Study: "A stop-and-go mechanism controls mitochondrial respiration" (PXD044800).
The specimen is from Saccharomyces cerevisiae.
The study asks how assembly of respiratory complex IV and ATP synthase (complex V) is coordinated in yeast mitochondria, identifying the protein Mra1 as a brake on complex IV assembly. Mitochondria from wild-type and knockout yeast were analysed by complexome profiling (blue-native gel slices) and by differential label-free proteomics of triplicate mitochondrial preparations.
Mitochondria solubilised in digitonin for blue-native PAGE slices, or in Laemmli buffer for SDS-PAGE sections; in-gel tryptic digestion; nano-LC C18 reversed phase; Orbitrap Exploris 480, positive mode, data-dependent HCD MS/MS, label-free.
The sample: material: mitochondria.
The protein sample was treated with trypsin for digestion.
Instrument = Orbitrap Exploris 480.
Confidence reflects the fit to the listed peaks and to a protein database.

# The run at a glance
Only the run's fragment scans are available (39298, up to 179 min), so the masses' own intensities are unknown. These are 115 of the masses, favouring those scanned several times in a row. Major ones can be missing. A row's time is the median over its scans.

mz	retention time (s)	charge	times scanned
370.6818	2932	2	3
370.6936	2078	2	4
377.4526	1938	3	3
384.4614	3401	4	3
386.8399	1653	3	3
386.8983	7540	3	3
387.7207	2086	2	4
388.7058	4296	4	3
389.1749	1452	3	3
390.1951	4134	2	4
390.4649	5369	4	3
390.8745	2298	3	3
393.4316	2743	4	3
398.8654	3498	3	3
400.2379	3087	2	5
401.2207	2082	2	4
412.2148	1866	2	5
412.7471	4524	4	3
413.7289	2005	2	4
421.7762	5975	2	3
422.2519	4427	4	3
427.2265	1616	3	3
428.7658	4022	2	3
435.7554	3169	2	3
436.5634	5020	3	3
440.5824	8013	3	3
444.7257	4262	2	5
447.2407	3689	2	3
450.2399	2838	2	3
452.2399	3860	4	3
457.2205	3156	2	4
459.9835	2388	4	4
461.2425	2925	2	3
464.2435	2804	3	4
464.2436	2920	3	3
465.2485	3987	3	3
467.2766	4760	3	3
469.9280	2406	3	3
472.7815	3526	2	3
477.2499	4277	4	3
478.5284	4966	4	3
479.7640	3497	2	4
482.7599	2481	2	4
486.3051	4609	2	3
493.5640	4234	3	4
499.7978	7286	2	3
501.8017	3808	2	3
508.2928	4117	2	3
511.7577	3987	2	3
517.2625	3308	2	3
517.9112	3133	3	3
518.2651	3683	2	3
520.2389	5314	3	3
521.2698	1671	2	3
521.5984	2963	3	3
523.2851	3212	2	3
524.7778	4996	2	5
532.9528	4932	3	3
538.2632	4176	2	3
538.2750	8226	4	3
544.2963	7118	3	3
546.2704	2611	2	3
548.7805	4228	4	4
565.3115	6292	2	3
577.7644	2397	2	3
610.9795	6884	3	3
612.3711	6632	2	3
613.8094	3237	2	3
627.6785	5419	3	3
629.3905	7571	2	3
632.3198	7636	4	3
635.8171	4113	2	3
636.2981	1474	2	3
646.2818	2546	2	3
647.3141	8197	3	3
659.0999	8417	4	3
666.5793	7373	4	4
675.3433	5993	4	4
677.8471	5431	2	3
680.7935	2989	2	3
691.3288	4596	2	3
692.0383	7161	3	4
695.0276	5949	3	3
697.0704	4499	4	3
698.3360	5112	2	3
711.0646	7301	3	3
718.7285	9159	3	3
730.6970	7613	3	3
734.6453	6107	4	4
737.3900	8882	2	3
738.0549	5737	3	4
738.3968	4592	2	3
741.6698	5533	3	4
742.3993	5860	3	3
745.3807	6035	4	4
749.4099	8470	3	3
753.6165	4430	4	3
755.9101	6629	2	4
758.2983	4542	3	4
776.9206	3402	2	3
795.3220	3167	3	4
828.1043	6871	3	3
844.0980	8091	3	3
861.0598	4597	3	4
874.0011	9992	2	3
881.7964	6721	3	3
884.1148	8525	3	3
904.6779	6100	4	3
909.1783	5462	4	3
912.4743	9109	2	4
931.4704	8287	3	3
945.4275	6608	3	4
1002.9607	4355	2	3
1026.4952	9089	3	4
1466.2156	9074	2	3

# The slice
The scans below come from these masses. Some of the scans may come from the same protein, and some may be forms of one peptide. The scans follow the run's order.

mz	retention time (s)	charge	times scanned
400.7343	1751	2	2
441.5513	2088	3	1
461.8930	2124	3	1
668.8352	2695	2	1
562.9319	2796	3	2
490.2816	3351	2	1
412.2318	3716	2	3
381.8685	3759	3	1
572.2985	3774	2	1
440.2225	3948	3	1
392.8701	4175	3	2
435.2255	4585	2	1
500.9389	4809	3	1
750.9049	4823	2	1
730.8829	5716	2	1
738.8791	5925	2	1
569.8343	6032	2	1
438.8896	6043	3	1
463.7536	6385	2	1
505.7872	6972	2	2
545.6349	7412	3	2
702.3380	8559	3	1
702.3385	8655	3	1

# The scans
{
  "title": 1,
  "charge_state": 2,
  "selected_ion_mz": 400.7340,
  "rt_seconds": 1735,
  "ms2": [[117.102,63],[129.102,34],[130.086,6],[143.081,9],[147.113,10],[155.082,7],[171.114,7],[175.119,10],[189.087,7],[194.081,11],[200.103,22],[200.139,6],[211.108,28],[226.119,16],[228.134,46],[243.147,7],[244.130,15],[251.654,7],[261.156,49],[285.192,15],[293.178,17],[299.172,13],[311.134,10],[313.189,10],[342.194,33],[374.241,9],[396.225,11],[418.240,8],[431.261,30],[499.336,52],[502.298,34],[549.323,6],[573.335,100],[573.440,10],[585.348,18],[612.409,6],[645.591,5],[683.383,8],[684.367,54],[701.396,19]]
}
Call: VQAAGLNK, probability 0.99
From: Mitochondrial RNA-splicing protein MRS4 (MRS4, P23500)
Matched peaks: y1+ 147.113 | y2+ 261.156 | y3+ 374.241 | y4+ 431.261 | y5+ 502.298 | y5++ 251.654 | y6+ 573.335 | y7+ 701.396 | b2+ 228.134 | b3+ 299.172 | y1-H2O+ 129.102 | y1-NH3+ 130.086 | y2-H2O+ 243.147 | y2-NH3+ 244.130 | y7-NH3+ 684.367 | b2-NH3+ 211.108 | a2+ 200.139 | internal AA 143.081 | internal GL 171.114 | internal QA 200.103 | internal AAGL 313.189

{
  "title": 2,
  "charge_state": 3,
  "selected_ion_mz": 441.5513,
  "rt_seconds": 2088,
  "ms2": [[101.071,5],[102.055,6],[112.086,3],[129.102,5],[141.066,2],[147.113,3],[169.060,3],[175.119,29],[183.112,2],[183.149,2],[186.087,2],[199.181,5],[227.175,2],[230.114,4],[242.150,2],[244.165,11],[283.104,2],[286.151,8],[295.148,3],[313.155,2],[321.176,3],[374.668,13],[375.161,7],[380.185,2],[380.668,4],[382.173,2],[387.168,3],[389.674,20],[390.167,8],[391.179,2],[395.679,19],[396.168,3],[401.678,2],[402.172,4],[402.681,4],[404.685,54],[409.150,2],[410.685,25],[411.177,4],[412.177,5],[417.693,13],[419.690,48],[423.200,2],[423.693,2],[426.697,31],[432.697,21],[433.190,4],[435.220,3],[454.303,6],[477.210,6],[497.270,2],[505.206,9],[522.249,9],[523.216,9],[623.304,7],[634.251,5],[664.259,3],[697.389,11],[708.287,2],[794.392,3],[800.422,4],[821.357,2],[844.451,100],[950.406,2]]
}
Call: ILQESETSNSSK, probability 0.90
From: MIOREX complex component 9 (MRX9, Q07349)
Matched peaks: y1+ 147.113 | y3+ 321.176 | y4+ 435.220 | y5+ 522.249 | y6+ 623.304 | b2+ 227.175 | y1-H2O+ 129.102 | y8-H2O+ 821.357 | y8-H2O++ 411.177 | y9-H2O+ 950.406 | a2+ 199.181 | imm. Q 101.071 | imm. E 102.055

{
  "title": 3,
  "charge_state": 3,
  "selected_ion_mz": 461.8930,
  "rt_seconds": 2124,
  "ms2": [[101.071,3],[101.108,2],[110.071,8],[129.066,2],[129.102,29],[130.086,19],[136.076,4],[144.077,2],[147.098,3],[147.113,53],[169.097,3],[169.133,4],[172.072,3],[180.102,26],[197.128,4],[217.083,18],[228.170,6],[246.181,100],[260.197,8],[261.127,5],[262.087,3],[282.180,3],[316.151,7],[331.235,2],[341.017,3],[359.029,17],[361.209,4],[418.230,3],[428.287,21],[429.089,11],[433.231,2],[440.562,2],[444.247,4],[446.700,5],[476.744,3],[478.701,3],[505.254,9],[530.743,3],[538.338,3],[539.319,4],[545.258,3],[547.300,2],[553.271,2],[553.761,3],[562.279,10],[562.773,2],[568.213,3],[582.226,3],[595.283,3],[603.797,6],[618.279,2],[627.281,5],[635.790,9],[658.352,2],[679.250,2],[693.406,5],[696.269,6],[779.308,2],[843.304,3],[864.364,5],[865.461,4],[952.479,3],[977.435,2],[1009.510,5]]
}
Call: IM(+15.99)NGSGDHQPALK, probability 0.99
From: Mitochondrial dicarboxylate transporter (DIC1, Q06143)
Matched peaks: y1+ 147.113 | y2+ 260.197 | y3+ 331.235 | y4+ 428.287 | y6+ 693.406 | y8+ 865.461 | y8++ 433.231 | y9+ 952.479 | y9++ 476.744 | y10+ 1009.510 | y10++ 505.254 | y11++ 562.279 | y12++ 635.790 | b2+ 261.127 | b9++ 478.701 | y1-H2O+ 129.102 | y1-NH3+ 130.086 | y5-NH3+ 539.319 | y11-H2O++ 553.271 | y11-NH3++ 553.761 | y12-CH4SO++ 603.797 | y12-NH3++ 627.281 | b2-CH4SO+ 197.128 | parent-CH4SO+++ 440.562 | internal PAL 282.180 | imm. Q 101.071 | imm. K 101.108 | imm. H 110.071

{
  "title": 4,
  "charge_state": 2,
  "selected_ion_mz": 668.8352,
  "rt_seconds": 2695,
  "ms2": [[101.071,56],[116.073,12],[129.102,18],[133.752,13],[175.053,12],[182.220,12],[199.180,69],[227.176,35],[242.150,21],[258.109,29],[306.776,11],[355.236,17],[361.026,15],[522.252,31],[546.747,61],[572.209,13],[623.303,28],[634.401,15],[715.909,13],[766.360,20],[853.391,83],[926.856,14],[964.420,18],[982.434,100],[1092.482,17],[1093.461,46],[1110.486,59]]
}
Compared with scan 2, the neutral mass is about 14.02 Da heavier. The peaks in common include scan 2's b2+, y5+ and y6+.
Call: ILQESE(+14.02)TSNSSK, probability 0.90
From: MIOREX complex component 9 (MRX9, Q07349)
Matched peaks: y5+ 522.252 | y6+ 623.303 | y7+ 766.360 | y8+ 853.391 | y9+ 982.434 | y10+ 1110.486 | b2+ 227.176 | b3+ 355.236 | y1-H2O+ 129.102 | y9-H2O+ 964.420 | y10-H2O+ 1092.482 | y10-NH3+ 1093.461 | y10-H2O++ 546.747 | a2+ 199.180 | internal LQ 242.150 | internal QE 258.109 | imm. Q 101.071

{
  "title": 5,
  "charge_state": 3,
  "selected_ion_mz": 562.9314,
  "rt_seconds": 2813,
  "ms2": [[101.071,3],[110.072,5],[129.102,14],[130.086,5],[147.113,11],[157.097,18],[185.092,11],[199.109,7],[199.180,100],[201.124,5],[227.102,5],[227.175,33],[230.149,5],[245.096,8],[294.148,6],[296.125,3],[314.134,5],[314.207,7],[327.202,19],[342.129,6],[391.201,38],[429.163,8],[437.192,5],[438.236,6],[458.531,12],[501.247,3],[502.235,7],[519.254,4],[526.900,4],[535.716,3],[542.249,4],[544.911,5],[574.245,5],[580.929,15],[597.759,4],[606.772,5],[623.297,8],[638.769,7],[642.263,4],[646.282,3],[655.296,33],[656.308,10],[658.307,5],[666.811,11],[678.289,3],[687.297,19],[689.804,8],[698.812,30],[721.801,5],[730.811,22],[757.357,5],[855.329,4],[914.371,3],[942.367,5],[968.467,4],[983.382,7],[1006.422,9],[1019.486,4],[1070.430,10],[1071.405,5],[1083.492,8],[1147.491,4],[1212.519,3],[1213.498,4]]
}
Call: LISPEDM(+15.99)QTHQPM(+15.99)K, probability 0.99
From: Mitochondrial RNA-splicing protein MRS4 (MRS4, P23500)
Matched peaks: y1+ 147.113 | y2+ 294.148 | y3+ 391.201 | y4+ 519.254 | y6+ 757.357 | y9+ 1147.491 | y9++ 574.245 | y10++ 638.769 | y11++ 687.297 | y11+++ 458.531 | y12++ 730.811 | b2+ 227.175 | b3+ 314.207 | y1-H2O+ 129.102 | y1-NH3+ 130.086 | y2-CH4SO+ 230.149 | y3-CH4SO+ 327.202 | y4-H2O+ 501.247 | y4-NH3+ 502.235 | y8-CH4SO+ 968.467 | y9-CH4SO+ 1083.492 | y9-CH4SO++ 542.249 | y10-CH4SO++ 606.772 | y11-CH4SO++ 655.296 | y11-H2O++ 678.289 | y12-CH4SO++ 698.812 | y12-H2O++ 721.801 | a2+ 199.180 | internal SP-CO 157.097 | internal SP 185.092 | internal PE-CO 199.109 | internal IS 201.124 | internal PE 227.102 | internal PM(+15.99) 245.096 | internal SPE-H2O 296.125 | internal SPE 314.134 | internal PED 342.129 | internal SPED 429.163 | imm. Q 101.071 | imm. H 110.072

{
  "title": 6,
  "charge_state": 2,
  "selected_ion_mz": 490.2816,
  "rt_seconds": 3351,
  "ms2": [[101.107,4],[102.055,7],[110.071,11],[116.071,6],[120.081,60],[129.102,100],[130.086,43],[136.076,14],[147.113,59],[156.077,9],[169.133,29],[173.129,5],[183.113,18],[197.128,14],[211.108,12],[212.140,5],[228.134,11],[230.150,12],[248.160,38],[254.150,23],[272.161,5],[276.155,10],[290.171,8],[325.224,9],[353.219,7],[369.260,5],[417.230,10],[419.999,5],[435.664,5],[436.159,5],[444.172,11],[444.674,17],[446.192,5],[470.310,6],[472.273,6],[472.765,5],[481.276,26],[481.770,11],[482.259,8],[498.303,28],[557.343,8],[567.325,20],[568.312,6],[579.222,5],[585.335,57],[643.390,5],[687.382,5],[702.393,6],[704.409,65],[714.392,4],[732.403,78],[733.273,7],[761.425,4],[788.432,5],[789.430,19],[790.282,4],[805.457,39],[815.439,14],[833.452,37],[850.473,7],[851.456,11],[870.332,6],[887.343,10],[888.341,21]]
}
Call: RVLESFTK, probability 0.99
From: MIOREX complex component 9 (MRX9, Q07349)
Matched peaks: y1+ 147.113 | y2+ 248.160 | y4+ 482.259 | b3+ 369.260 | b4+ 498.303 | b5+ 585.335 | b6+ 732.403 | b7+ 833.452 | b7++ 417.230 | y1-H2O+ 129.102 | y1-NH3+ 130.086 | y2-H2O+ 230.150 | b5-H2O+ 567.325 | b5-NH3+ 568.312 | b6-H2O+ 714.392 | b7-H2O+ 815.439 | a4+ 470.310 | a5+ 557.343 | a6+ 704.409 | a7+ 805.457 | parent-H2O++ 481.276 | parent-NH3++ 481.770 | imm. K 101.107 | imm. E 102.055 | imm. F 120.081

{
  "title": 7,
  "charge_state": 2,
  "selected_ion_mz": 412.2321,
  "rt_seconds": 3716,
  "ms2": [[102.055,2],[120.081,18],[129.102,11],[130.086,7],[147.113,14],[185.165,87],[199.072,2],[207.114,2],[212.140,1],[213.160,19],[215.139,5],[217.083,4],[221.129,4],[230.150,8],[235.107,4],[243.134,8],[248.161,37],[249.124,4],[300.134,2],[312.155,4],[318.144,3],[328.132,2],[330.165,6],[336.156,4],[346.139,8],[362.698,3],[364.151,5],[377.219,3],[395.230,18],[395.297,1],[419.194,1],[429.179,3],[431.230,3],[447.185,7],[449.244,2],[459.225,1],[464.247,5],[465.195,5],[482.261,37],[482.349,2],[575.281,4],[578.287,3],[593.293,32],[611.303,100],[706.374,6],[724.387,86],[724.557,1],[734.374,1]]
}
Against scan 6, the neutral mass is about 156.10 Da lighter. The peaks in common include that scan's y1+, y2+ and y4+. Shifted by that mass: that scan's b3+ to 213.160 (b2+ here).
Call: VLESFTK, probability 0.99
From: MIOREX complex component 9 (MRX9, Q07349)
Matched peaks: y1+ 147.113 | y2+ 248.161 | y3+ 395.230 | y4+ 482.261 | y5+ 611.303 | y6+ 724.387 | y6++ 362.698 | b2+ 213.160 | y1-H2O+ 129.102 | y1-NH3+ 130.086 | y2-H2O+ 230.150 | y3-H2O+ 377.219 | y4-H2O+ 464.247 | y5-H2O+ 593.293 | y6-H2O+ 706.374 | a2+ 185.165 | internal ES-H2O 199.072 | internal SF-CO 207.114 | internal LE-CO 215.139 | internal ES 217.083 | internal FT-CO 221.129 | internal SF 235.107 | internal LE 243.134 | internal FT 249.124 | internal LES-H2O 312.155 | internal SFT-H2O 318.144 | internal LES 330.165 | internal SFT 336.156 | internal ESF-H2O 346.139 | internal ESF 364.151 | internal ESFT 465.195 | imm. E 102.055 | imm. F 120.081

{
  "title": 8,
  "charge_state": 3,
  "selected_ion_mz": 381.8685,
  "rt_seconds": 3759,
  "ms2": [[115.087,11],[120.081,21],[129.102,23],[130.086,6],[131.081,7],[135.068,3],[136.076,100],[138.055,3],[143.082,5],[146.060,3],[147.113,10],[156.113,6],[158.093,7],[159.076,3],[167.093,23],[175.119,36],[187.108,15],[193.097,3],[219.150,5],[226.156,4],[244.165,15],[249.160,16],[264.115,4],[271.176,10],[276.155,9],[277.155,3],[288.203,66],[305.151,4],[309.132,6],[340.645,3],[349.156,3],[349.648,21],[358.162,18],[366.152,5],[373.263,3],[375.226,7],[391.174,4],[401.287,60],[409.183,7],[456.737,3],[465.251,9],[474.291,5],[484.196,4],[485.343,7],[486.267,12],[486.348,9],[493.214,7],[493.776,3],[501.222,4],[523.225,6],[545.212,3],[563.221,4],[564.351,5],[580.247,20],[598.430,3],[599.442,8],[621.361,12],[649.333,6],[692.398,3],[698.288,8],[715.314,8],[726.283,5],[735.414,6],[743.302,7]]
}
Call: DVH(+57.02)NGYILR, probability 0.65; (+57.02)-DVHNGYILR, probability 0.05
Localization is not certain.
From: Intron-encoded RNA maturase bI4 (BI4, P03879) (or a close relative), if the peptide is right
Matched peaks, taking the likeliest candidate: y1+ 175.119 | y2+ 288.203 | y3+ 401.287 | y4+ 564.351 | y6+ 735.414 | y7++ 465.251 | b3+ 409.183 | b4+ 523.225 | b5+ 580.247 | y1-NH3+ 158.093 | y2-NH3+ 271.176 | y7-NH3++ 456.737 | b3-H2O+ 391.174 | b5-NH3+ 563.221 | b6-NH3+ 726.283 | a2+ 187.108 | internal YI-CO 249.160 | internal YI 277.155 | internal H(+57.02)N 309.132 | internal H(+57.02)NG 366.152 | imm. Y 136.076

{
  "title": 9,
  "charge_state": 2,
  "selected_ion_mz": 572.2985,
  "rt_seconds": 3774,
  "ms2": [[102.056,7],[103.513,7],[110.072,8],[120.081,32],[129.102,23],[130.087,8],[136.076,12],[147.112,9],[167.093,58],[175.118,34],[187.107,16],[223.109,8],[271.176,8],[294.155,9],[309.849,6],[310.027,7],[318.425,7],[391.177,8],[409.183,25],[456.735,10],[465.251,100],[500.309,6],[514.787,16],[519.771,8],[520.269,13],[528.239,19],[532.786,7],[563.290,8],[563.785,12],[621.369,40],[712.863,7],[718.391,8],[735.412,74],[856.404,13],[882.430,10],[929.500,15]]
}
Call: DVH(+57.02)NGYILR, probability 0.75
From: Intron-encoded RNA maturase bI4 (BI4, P03879) (or a close relative), if the peptide is right
Matched peaks: y1+ 175.118 | y5+ 621.369 | y6+ 735.412 | y7+ 929.500 | y7++ 465.251 | y8++ 514.787 | b3+ 409.183 | b7+ 856.404 | y2-NH3+ 271.176 | y6-NH3+ 718.391 | y7-NH3++ 456.735 | b3-H2O+ 391.177 | a2+ 187.107 | parent-H2O++ 563.290 | parent-NH3++ 563.785 | internal VH(+57.02) 294.155 | imm. H 110.072 | imm. Y 136.076

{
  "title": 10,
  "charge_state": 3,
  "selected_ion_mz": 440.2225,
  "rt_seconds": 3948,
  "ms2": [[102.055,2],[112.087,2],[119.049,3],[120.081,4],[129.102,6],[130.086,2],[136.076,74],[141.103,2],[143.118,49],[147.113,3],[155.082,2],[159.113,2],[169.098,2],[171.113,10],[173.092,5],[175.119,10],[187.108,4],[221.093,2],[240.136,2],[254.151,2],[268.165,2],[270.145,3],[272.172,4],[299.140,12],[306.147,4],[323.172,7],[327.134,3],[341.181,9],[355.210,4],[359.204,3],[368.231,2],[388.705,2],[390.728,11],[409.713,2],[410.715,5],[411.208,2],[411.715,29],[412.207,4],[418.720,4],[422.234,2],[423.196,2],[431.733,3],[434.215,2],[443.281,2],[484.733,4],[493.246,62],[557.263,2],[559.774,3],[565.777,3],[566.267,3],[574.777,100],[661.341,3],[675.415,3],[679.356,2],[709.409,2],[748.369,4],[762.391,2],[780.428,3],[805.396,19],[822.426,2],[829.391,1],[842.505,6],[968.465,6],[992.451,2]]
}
Call: GLYYGSYRSPR, probability 0.99
From: Intron-encoded RNA maturase bI4 (BI4, P03879) (or a close relative)
Matched peaks: y1+ 175.119 | y2+ 272.172 | y3+ 359.204 | y7+ 822.426 | y7++ 411.715 | y8++ 493.246 | y9++ 574.777 | b2+ 171.113 | y5-NH3+ 661.341 | y6-NH3+ 748.369 | y7-NH3+ 805.396 | y8-NH3+ 968.465 | y8-NH3++ 484.733 | y9-H2O++ 565.777 | y9-NH3++ 566.267 | a2+ 143.118 | parent-H2O+++ 434.215 | internal YG 221.093 | internal YY-CO 299.140 | internal YY 327.134 | imm. R-NH3 112.087 | imm. Y 136.076

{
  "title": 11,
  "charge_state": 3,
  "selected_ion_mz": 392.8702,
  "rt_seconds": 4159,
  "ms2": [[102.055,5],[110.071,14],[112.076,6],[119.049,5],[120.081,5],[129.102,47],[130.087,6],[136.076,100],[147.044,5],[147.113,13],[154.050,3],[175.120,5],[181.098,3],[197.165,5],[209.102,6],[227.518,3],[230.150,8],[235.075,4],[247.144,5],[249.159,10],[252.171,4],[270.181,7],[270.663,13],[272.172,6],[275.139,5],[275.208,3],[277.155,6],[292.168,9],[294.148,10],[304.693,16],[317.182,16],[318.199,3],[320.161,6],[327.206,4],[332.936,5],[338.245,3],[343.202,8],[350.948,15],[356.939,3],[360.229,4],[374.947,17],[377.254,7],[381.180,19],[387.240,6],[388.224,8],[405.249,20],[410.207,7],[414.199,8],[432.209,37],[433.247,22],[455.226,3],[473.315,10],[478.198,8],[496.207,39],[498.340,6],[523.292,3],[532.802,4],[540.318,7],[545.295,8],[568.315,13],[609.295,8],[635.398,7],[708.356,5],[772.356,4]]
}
Call: YKLYLDSM(+15.99)K, probability 0.99
From: MIOREX complex component 9 (MRX9, Q07349)
Matched peaks: y1+ 147.113 | y2+ 294.148 | y3+ 381.180 | y4+ 496.207 | y5+ 609.295 | y6+ 772.356 | b2+ 292.168 | b3+ 405.249 | b4+ 568.315 | y1-H2O+ 129.102 | y1-NH3+ 130.087 | y2-CH4SO+ 230.150 | y3-CH4SO+ 317.182 | y4-CH4SO+ 432.209 | y4-H2O+ 478.198 | y5-CH4SO+ 545.295 | y6-CH4SO+ 708.356 | b2-NH3+ 275.139 | b3-H2O+ 387.240 | b3-NH3+ 388.224 | a3+ 377.254 | a4+ 540.318 | internal SM(+15.99) 235.075 | internal LY-CO 249.159 | internal LY 277.155 | imm. Y 136.076

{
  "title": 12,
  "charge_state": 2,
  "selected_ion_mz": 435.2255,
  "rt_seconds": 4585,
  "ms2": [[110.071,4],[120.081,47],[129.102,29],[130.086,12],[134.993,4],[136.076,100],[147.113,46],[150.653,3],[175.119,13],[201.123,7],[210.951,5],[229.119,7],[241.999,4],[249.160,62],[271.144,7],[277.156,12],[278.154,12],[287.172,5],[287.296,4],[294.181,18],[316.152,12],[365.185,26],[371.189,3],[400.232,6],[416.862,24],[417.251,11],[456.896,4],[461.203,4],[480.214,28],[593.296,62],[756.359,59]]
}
Call: LYLDSMK, probability 0.99
From: MIOREX complex component 9 (MRX9, Q07349)
Matched peaks: y1+ 147.113 | y2+ 278.154 | y3+ 365.185 | y4+ 480.214 | y5+ 593.296 | y6+ 756.359 | b2+ 277.156 | y1-H2O+ 129.102 | y1-NH3+ 130.086 | a2+ 249.160 | internal LD-CO 201.123 | internal LD 229.119 | internal LDS 316.152 | imm. Y 136.076

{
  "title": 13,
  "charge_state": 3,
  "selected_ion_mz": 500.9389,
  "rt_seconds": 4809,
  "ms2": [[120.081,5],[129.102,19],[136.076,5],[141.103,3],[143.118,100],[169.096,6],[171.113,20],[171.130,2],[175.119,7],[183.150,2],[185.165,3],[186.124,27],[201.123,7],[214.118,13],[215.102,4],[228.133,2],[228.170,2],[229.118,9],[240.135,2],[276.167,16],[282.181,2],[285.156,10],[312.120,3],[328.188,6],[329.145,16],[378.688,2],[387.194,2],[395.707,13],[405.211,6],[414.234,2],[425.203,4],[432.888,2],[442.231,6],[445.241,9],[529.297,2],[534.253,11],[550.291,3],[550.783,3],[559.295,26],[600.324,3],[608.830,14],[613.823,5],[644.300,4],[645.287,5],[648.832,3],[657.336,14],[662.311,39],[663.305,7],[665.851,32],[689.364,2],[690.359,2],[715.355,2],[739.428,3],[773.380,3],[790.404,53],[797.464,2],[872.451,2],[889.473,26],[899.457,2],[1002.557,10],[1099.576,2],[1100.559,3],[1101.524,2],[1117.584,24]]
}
Call: GLNVDLVKQEETR, probability 0.99
From: MIOREX complex component 9 (MRX9, Q07349)
Matched peaks: y1+ 175.119 | y2+ 276.167 | y3+ 405.211 | y4+ 534.253 | y5+ 662.311 | y6+ 790.404 | y6++ 395.707 | y7+ 889.473 | y7++ 445.241 | y8+ 1002.557 | y9+ 1117.584 | y9++ 559.295 | y10++ 608.830 | y11++ 665.851 | b2+ 171.113 | b3+ 285.156 | y5-H2O+ 644.300 | y5-NH3+ 645.287 | y6-NH3+ 773.380 | y7-NH3+ 872.451 | y9-H2O+ 1099.576 | y9-NH3+ 1100.559 | y9-H2O++ 550.291 | y9-NH3++ 550.783 | y11-NH3++ 657.336 | a2+ 143.118 | internal NV-CO 186.124 | internal DL-CO 201.123 | internal NV 214.118 | internal VD 215.102 | internal LN 228.133 | internal VK 228.170 | internal DL 229.118 | internal VDL 328.188 | internal NVD 329.145 | internal LNVD 442.231

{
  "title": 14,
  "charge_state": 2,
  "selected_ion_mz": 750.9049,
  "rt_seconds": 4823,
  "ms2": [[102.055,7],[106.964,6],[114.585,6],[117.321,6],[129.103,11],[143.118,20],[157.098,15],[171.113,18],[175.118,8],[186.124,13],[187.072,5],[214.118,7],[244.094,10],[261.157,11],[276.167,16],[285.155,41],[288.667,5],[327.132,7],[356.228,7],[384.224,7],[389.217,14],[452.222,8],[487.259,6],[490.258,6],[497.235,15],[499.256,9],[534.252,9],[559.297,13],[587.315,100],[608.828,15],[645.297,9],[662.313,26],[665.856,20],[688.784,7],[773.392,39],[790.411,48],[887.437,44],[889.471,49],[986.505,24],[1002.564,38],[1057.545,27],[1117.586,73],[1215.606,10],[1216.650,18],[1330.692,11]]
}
The same neutral mass as scan 13, at another charge and at about the same time. Recurring here: that scan's y5+, y6+, y7+, y8+, y9+, y9++, y10++ and y11++.
Call: GLNVDLVKQEETR, probability 0.99
From: MIOREX complex component 9 (MRX9, Q07349)
Matched peaks: y1+ 175.118 | y2+ 276.167 | y4+ 534.252 | y5+ 662.313 | y6+ 790.411 | y7+ 889.471 | y8+ 1002.564 | y9+ 1117.586 | y9++ 559.297 | y10+ 1216.650 | y10++ 608.828 | y11+ 1330.692 | y11++ 665.856 | b2+ 171.113 | b3+ 285.155 | b4+ 384.224 | b5+ 499.256 | y6-NH3+ 773.392 | a2+ 143.118 | a4+ 356.228 | internal NV-CO 186.124 | internal NV 214.118 | imm. E 102.055

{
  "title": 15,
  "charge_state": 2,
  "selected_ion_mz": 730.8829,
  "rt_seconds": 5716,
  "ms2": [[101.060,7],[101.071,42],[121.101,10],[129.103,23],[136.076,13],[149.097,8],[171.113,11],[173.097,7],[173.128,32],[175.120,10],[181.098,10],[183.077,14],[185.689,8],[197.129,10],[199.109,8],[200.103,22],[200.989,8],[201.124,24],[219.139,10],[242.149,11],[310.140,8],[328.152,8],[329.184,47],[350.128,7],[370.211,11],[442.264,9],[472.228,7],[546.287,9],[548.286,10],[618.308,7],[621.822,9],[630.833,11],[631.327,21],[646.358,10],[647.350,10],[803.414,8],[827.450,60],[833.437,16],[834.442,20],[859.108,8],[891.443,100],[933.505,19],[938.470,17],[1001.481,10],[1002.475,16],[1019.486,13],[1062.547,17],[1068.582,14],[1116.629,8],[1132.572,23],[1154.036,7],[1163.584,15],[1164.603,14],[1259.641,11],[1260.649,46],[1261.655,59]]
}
Call: SLQLQPM(+15.99)VQSWK, probability 0.99
From: MIOREX complex component 9 (MRX9, Q07349)
Matched peaks: y4+ 548.286 | y5+ 647.350 | y7+ 891.443 | y8+ 1019.486 | y9+ 1132.572 | y10+ 1260.649 | y10++ 630.833 | b2+ 201.124 | b3+ 329.184 | b4+ 442.264 | y1-H2O+ 129.103 | y7-CH4SO+ 827.450 | y8-H2O+ 1001.481 | y8-NH3+ 1002.475 | y9-CH4SO+ 1068.582 | y10-H2O++ 621.822 | a2+ 173.128 | internal QLQ 370.211 | internal QPM(+15.99)V 472.228 | imm. Q 101.071 | y10+ isotope 1261.655

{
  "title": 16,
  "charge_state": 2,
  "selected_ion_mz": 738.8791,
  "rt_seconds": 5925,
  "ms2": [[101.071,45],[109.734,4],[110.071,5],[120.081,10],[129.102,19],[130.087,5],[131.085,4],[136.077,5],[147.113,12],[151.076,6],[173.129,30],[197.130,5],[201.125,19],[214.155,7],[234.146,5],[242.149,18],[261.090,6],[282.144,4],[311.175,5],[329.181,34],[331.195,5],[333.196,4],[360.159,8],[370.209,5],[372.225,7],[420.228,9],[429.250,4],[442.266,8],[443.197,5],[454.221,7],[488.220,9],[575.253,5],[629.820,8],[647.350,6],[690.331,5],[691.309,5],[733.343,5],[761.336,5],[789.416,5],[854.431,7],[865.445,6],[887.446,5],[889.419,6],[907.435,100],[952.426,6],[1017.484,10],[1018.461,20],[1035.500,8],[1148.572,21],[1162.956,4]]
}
Compared with scan 15, the neutral mass is about 15.99 Da heavier. The peaks in common include that scan's b2+, b3+, b4+ and y5+. Moved by the same mass: that scan's y7+ to 907.435, y8+ to 1035.500, y9+ to 1148.572.
Call: SLQLQPM(+31.99)VQSWK, probability 0.90
From: MIOREX complex component 9 (MRX9, Q07349)
Matched peaks: y1+ 147.113 | y2+ 333.196 | y3+ 420.228 | y5+ 647.350 | y7+ 907.435 | y7++ 454.221 | y8+ 1035.500 | y9+ 1148.572 | b2+ 201.125 | b3+ 329.181 | b4+ 442.266 | y1-H2O+ 129.102 | y1-NH3+ 130.087 | y7-H2O+ 889.419 | y8-H2O+ 1017.484 | y8-NH3+ 1018.461 | y10-H2O++ 629.820 | b3-H2O+ 311.175 | a2+ 173.129 | internal LQ-CO 214.155 | internal LQ 242.149 | internal PM(+31.99) 261.090 | internal PM(+31.99)V 360.159 | internal QLQ 370.209 | internal QPM(+31.99)V 488.220 | internal PM(+31.99)VQS 575.253 | imm. Q 101.071

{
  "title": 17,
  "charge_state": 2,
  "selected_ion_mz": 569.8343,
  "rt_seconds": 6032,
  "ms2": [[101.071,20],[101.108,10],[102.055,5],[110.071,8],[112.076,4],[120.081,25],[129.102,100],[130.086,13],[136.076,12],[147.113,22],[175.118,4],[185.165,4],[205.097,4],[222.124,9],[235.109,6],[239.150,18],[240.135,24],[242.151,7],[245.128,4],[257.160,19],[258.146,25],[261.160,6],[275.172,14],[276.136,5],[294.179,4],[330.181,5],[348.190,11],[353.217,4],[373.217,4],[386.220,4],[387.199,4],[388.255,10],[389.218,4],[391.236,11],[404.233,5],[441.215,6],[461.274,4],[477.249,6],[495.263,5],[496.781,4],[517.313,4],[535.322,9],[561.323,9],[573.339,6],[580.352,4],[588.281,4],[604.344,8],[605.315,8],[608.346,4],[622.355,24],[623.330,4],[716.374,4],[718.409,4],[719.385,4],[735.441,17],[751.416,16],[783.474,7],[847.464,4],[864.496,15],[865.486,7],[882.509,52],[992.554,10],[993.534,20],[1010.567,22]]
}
Call: KQFLSFLQK, probability 0.99
From: MIOREX complex component 9 (MRX9, Q07349)
Matched peaks: y1+ 147.113 | y2+ 275.172 | y3+ 388.255 | y4+ 535.322 | y5+ 622.355 | y6+ 735.441 | y7+ 882.509 | y8+ 1010.567 | b2+ 257.160 | b3+ 404.233 | b4+ 517.313 | b5+ 604.344 | b6+ 751.416 | b7+ 864.496 | b8+ 992.554 | b8++ 496.781 | y1-H2O+ 129.102 | y1-NH3+ 130.086 | y2-NH3+ 258.146 | y6-NH3+ 718.409 | y7-NH3+ 865.486 | y8-NH3+ 993.534 | b2-H2O+ 239.150 | b2-NH3+ 240.135 | b3-H2O+ 386.220 | b3-NH3+ 387.199 | b7-NH3+ 847.464 | a1+ 101.108 | parent-NH3++ 561.323 | internal SF 235.109 | internal LQ 242.151 | internal FL 261.160 | internal QF 276.136 | internal FLS-H2O 330.181 | internal FLS 348.190 | internal QFL 389.218 | internal LSFL 461.274 | internal FLSF 495.263 | imm. Q 101.071 | imm. F 120.081

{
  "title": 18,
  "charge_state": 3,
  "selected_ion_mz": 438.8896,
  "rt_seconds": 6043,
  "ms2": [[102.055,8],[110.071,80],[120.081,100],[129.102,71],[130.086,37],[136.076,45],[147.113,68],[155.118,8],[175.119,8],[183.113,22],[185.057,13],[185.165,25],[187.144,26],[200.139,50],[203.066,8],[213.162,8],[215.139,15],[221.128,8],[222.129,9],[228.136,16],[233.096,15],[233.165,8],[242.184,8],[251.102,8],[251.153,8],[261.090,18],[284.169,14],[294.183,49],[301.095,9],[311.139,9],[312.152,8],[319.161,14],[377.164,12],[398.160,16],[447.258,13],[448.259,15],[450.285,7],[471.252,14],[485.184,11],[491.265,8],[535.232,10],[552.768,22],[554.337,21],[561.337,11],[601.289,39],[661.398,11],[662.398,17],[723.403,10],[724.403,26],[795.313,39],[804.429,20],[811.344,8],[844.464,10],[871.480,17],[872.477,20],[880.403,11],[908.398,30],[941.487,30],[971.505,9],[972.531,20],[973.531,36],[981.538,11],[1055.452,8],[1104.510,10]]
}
Call: IPM(+31.99)HSYFIFK, probability 0.90
From: Intron-encoded RNA maturase bI4 (BI4, P03879) (or a close relative)
Matched peaks: y1+ 147.113 | y2+ 294.183 | y4+ 554.337 | y6+ 804.429 | y7+ 941.487 | y7++ 471.252 | y8+ 1104.510 | y8++ 552.768 | y9++ 601.289 | b7+ 908.398 | y1-H2O+ 129.102 | y1-NH3+ 130.086 | a7+ 880.403 | internal PM(+31.99)-CO 233.096 | internal SY 251.102 | internal PM(+31.99) 261.090 | internal M(+31.99)H 301.095 | internal YF 311.139 | internal PM(+31.99)HS 485.184 | internal HSYF 535.232 | internal PM(+31.99)HSYF 795.313 | imm. H 110.071 | imm. F 120.081 | imm. Y 136.076

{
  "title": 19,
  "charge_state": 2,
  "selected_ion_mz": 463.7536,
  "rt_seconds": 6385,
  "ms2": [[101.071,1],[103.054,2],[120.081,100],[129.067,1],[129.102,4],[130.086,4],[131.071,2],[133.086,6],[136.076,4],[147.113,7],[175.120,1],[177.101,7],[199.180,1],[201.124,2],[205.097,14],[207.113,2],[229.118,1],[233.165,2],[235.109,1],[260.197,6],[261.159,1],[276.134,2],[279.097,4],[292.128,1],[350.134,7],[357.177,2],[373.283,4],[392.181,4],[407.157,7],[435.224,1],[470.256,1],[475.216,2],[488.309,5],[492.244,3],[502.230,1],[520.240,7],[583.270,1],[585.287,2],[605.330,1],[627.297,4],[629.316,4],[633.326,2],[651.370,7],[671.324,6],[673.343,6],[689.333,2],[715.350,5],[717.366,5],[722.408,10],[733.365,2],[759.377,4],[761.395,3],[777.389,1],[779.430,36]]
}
Call: FGAYDLLK, probability 0.99
From: Mitochondrial dicarboxylate transporter (DIC1, Q06143)
Matched peaks: y1+ 147.113 | y2+ 260.197 | y3+ 373.283 | y4+ 488.309 | y5+ 651.370 | y6+ 722.408 | y7+ 779.430 | b2+ 205.097 | b3+ 276.134 | y1-H2O+ 129.102 | y1-NH3+ 130.086 | a2+ 177.101 | internal GA-CO 101.071 | internal GA 129.067 | internal DL-CO 201.124 | internal AY-CO 207.113 | internal DL 229.118 | internal AY 235.109 | internal YD 279.097 | internal GAY 292.128 | internal AYD 350.134 | internal YDL 392.181 | internal GAYD 407.157 | imm. F 120.081 | imm. Y 136.076

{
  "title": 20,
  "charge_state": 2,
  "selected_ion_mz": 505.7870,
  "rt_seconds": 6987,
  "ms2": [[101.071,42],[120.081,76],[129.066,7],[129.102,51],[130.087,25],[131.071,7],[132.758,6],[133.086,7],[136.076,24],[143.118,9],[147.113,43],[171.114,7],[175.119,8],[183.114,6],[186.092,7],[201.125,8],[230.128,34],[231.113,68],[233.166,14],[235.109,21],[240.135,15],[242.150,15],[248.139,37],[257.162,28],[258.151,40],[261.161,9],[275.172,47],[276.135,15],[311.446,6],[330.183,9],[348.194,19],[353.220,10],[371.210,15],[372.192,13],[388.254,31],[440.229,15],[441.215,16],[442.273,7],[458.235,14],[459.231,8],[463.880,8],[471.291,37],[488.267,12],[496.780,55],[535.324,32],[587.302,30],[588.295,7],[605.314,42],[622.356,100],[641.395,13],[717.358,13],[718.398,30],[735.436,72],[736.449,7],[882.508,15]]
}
Against scan 17, the neutral mass is about 128.09 Da lighter. Recurring here: that scan's y1+, y2+, y3+, y4+, y5+, y6+ and y7+. Moved by the same mass: that scan's b3+ to 276.135 (b2+ here).
Call: QFLSFLQK, probability 0.99
From: MIOREX complex component 9 (MRX9, Q07349)
Matched peaks: y1+ 147.113 | y2+ 275.172 | y3+ 388.254 | y4+ 535.324 | y5+ 622.356 | y6+ 735.436 | y7+ 882.508 | b2+ 276.135 | y1-H2O+ 129.102 | y1-NH3+ 130.087 | y2-H2O+ 257.162 | b3-H2O+ 371.210 | b3-NH3+ 372.192 | b4-H2O+ 458.235 | b5-H2O+ 605.314 | b6-H2O+ 718.398 | a1+ 101.071 | a2+ 248.139 | parent-H2O++ 496.780 | internal LS-H2O 183.114 | internal LS 201.125 | internal FL-CO 233.166 | internal SF 235.109 | internal LQ 242.150 | internal FL 261.161 | internal FLS-H2O 330.183 | internal FLS 348.194 | imm. F 120.081

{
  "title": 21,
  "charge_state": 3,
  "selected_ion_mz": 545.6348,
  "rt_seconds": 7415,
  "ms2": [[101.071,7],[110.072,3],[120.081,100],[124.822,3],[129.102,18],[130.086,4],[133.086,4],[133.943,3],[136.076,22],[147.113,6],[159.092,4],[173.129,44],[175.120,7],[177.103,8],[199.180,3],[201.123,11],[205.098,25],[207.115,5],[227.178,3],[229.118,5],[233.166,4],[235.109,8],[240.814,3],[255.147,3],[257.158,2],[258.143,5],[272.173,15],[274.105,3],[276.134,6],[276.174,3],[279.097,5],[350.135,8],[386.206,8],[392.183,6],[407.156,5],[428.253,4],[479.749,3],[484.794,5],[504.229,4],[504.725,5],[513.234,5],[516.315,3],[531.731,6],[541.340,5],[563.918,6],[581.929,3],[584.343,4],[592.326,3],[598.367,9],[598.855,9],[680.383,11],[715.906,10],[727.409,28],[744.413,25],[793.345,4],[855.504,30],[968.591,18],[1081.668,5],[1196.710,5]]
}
Relative to scan 19, the neutral mass is about 708.39 Da heavier. Recurring here: that scan's b2+ and b3+. Shifted by that mass: scan 19's y1+ to 855.504 (y7+ here), y2+ to 968.591 (y8+ here), y3+ to 1081.668 (y9+ here), y4+ to 1196.710 (y10+ here).
Call: FGAYDLLKENVIPR, probability 0.99
From: Mitochondrial dicarboxylate transporter (DIC1, Q06143)
Matched peaks: y1+ 175.120 | y2+ 272.173 | y5+ 598.367 | y6+ 727.409 | y7+ 855.504 | y7++ 428.253 | y8+ 968.591 | y8++ 484.794 | y9+ 1081.668 | y9++ 541.340 | y10+ 1196.710 | y10++ 598.855 | y11++ 680.383 | y12++ 715.906 | y13++ 744.413 | b2+ 205.098 | b3+ 276.134 | y2-NH3+ 255.147 | a2+ 177.103 | internal DL-CO 201.123 | internal AY-CO 207.115 | internal DL 229.118 | internal AY 235.109 | internal KE 258.143 | internal YD 279.097 | internal AYD 350.135 | internal YDL 392.183 | internal GAYD 407.156 | imm. F 120.081 | imm. Y 136.076

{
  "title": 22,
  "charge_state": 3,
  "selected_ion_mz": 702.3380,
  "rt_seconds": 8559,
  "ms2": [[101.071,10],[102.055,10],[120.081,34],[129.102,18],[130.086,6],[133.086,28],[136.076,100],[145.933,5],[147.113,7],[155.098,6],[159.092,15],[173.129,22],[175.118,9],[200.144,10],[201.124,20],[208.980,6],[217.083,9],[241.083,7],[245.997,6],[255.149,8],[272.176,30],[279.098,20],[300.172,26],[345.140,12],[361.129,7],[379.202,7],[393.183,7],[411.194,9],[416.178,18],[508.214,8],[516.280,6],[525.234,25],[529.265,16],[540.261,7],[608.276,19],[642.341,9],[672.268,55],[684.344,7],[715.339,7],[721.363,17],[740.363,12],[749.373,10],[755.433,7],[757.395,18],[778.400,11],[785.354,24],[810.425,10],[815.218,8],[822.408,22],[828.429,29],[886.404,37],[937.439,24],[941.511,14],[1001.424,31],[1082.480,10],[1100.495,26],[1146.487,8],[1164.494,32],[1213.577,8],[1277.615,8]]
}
Call: WLISQEAIYDTIM(+15.99)NM(+31.99)TK, probability 0.85
From: ATP synthase subunit a (ATP6, P00854)
Matched peaks: y1+ 147.113 | y3+ 411.194 | y4+ 525.234 | y5+ 672.268 | y6+ 785.354 | y6++ 393.183 | y7+ 886.404 | y8+ 1001.424 | y9+ 1164.494 | b2+ 300.172 | b6+ 757.395 | b7+ 828.429 | b8+ 941.511 | y1-H2O+ 129.102 | y1-NH3+ 130.086 | y4-NH3+ 508.214 | y5-CH4SO+ 608.276 | y7-CH4SO+ 822.408 | y9-CH4SO+ 1100.495 | y9-H2O+ 1146.487 | y10-CH4SO+ 1213.577 | b6-NH3+ 740.363 | b7-H2O+ 810.425 | a2+ 272.176 | internal IS-CO 173.129 | internal IS 201.124 | internal DT 217.083 | internal YD 279.098 | internal SQE 345.140 | internal SQEA 416.178 | imm. Q 101.071 | imm. E 102.055 | imm. Y 136.076 | imm. W 159.092

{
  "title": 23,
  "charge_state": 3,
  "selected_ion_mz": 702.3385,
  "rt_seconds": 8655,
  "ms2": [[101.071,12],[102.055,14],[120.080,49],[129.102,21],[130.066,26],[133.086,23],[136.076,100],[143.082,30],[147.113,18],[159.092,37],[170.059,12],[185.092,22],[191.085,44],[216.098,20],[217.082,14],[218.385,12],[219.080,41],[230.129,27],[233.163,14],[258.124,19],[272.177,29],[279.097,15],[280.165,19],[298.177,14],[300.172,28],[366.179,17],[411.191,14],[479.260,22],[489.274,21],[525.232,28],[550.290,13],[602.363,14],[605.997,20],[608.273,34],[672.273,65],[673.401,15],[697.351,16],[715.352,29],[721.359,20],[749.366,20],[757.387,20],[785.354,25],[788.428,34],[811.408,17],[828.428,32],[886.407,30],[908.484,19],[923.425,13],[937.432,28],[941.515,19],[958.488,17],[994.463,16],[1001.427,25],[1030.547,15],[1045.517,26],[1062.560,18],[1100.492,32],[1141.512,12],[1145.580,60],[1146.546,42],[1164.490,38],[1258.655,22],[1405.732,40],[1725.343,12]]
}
The same precursor as scan 22, but 2 min later. The peaks in common include scan 22's y1+, y3+, y4+, y5+, y6+, y7+, y8+ and y9+.
Call: WLISQEAIYDTIM(+15.99)NM(+31.99)TK, probability 0.90
From: ATP synthase subunit a (ATP6, P00854)
Matched peaks: y1+ 147.113 | y3+ 411.191 | y4+ 525.232 | y5+ 672.273 | y6+ 785.354 | y7+ 886.407 | y8+ 1001.427 | y9+ 1164.490 | b2+ 300.172 | b6+ 757.387 | b7+ 828.428 | b8+ 941.515 | y1-H2O+ 129.102 | y5-CH4SO+ 608.273 | y6-CH4SO+ 721.359 | y8-CH4SO+ 937.432 | y9-CH4SO+ 1100.492 | b7-NH3+ 811.408 | a2+ 272.177 | imm. Q 101.071 | imm. E 102.055 | imm. Y 136.076 | imm. W 159.092

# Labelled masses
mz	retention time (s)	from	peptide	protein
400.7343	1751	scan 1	VQAAGLNK	MRS4
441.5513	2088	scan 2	ILQESETSNSSK	MRX9
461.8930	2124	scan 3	IM(+15.99)NGSGDHQPALK	DIC1
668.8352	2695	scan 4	ILQESE(+14.02)TSNSSK	MRX9
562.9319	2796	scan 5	LISPEDM(+15.99)QTHQPM(+15.99)K	MRS4
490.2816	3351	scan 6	RVLESFTK	MRX9
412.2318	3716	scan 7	VLESFTK	MRX9
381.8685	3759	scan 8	DVH(+57.02)NGYILR (uncertain)	BI4 (or a close relative), if the peptide is right
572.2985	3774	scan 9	DVH(+57.02)NGYILR (uncertain)	BI4 (or a close relative), if the peptide is right
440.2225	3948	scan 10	GLYYGSYRSPR	BI4 (or a close relative)
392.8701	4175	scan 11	YKLYLDSM(+15.99)K	MRX9
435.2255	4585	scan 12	LYLDSMK	MRX9
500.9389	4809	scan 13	GLNVDLVKQEETR	MRX9
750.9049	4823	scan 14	GLNVDLVKQEETR	MRX9
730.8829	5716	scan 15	SLQLQPM(+15.99)VQSWK	MRX9
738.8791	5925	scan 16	SLQLQPM(+31.99)VQSWK	MRX9
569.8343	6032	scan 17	KQFLSFLQK	MRX9
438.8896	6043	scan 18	IPM(+31.99)HSYFIFK	BI4 (or a close relative)
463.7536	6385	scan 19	FGAYDLLK	DIC1
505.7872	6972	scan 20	QFLSFLQK	MRX9
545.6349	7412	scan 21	FGAYDLLKENVIPR	DIC1
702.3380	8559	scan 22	WLISQEAIYDTIM(+15.99)NM(+31.99)TK	ATP6
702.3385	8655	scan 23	WLISQEAIYDTIM(+15.99)NM(+31.99)TK	ATP6

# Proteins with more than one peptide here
- Scans 1 and 5: 2 peptides of Mitochondrial RNA-splicing protein MRS4 (MRS4, P23500). These scans cover residues 51-58 and 109-122 of its 304 residues.
- Scans 2, 4, 6, 7, 11, 12, 13, 14, 15, 16, 17 and 20: 9 peptides of MIOREX complex component 9 (MRX9, Q07349). These scans cover residues 202-213, 228-257, 305-313 and 359-370 of its 420 residues.
- Scans 3, 19 and 21: 3 peptides of Mitochondrial dicarboxylate transporter (DIC1, Q06143). These scans cover residues 86-99 and 235-247 of its 298 residues.
- Scans 10 and 18: 2 peptides of Intron-encoded RNA maturase bI4 (BI4, P03879). These scans cover residues 100-110 and 219-228 of its 638 residues. Each could also come from a close relative. Scans 8 and 9 may belong here too.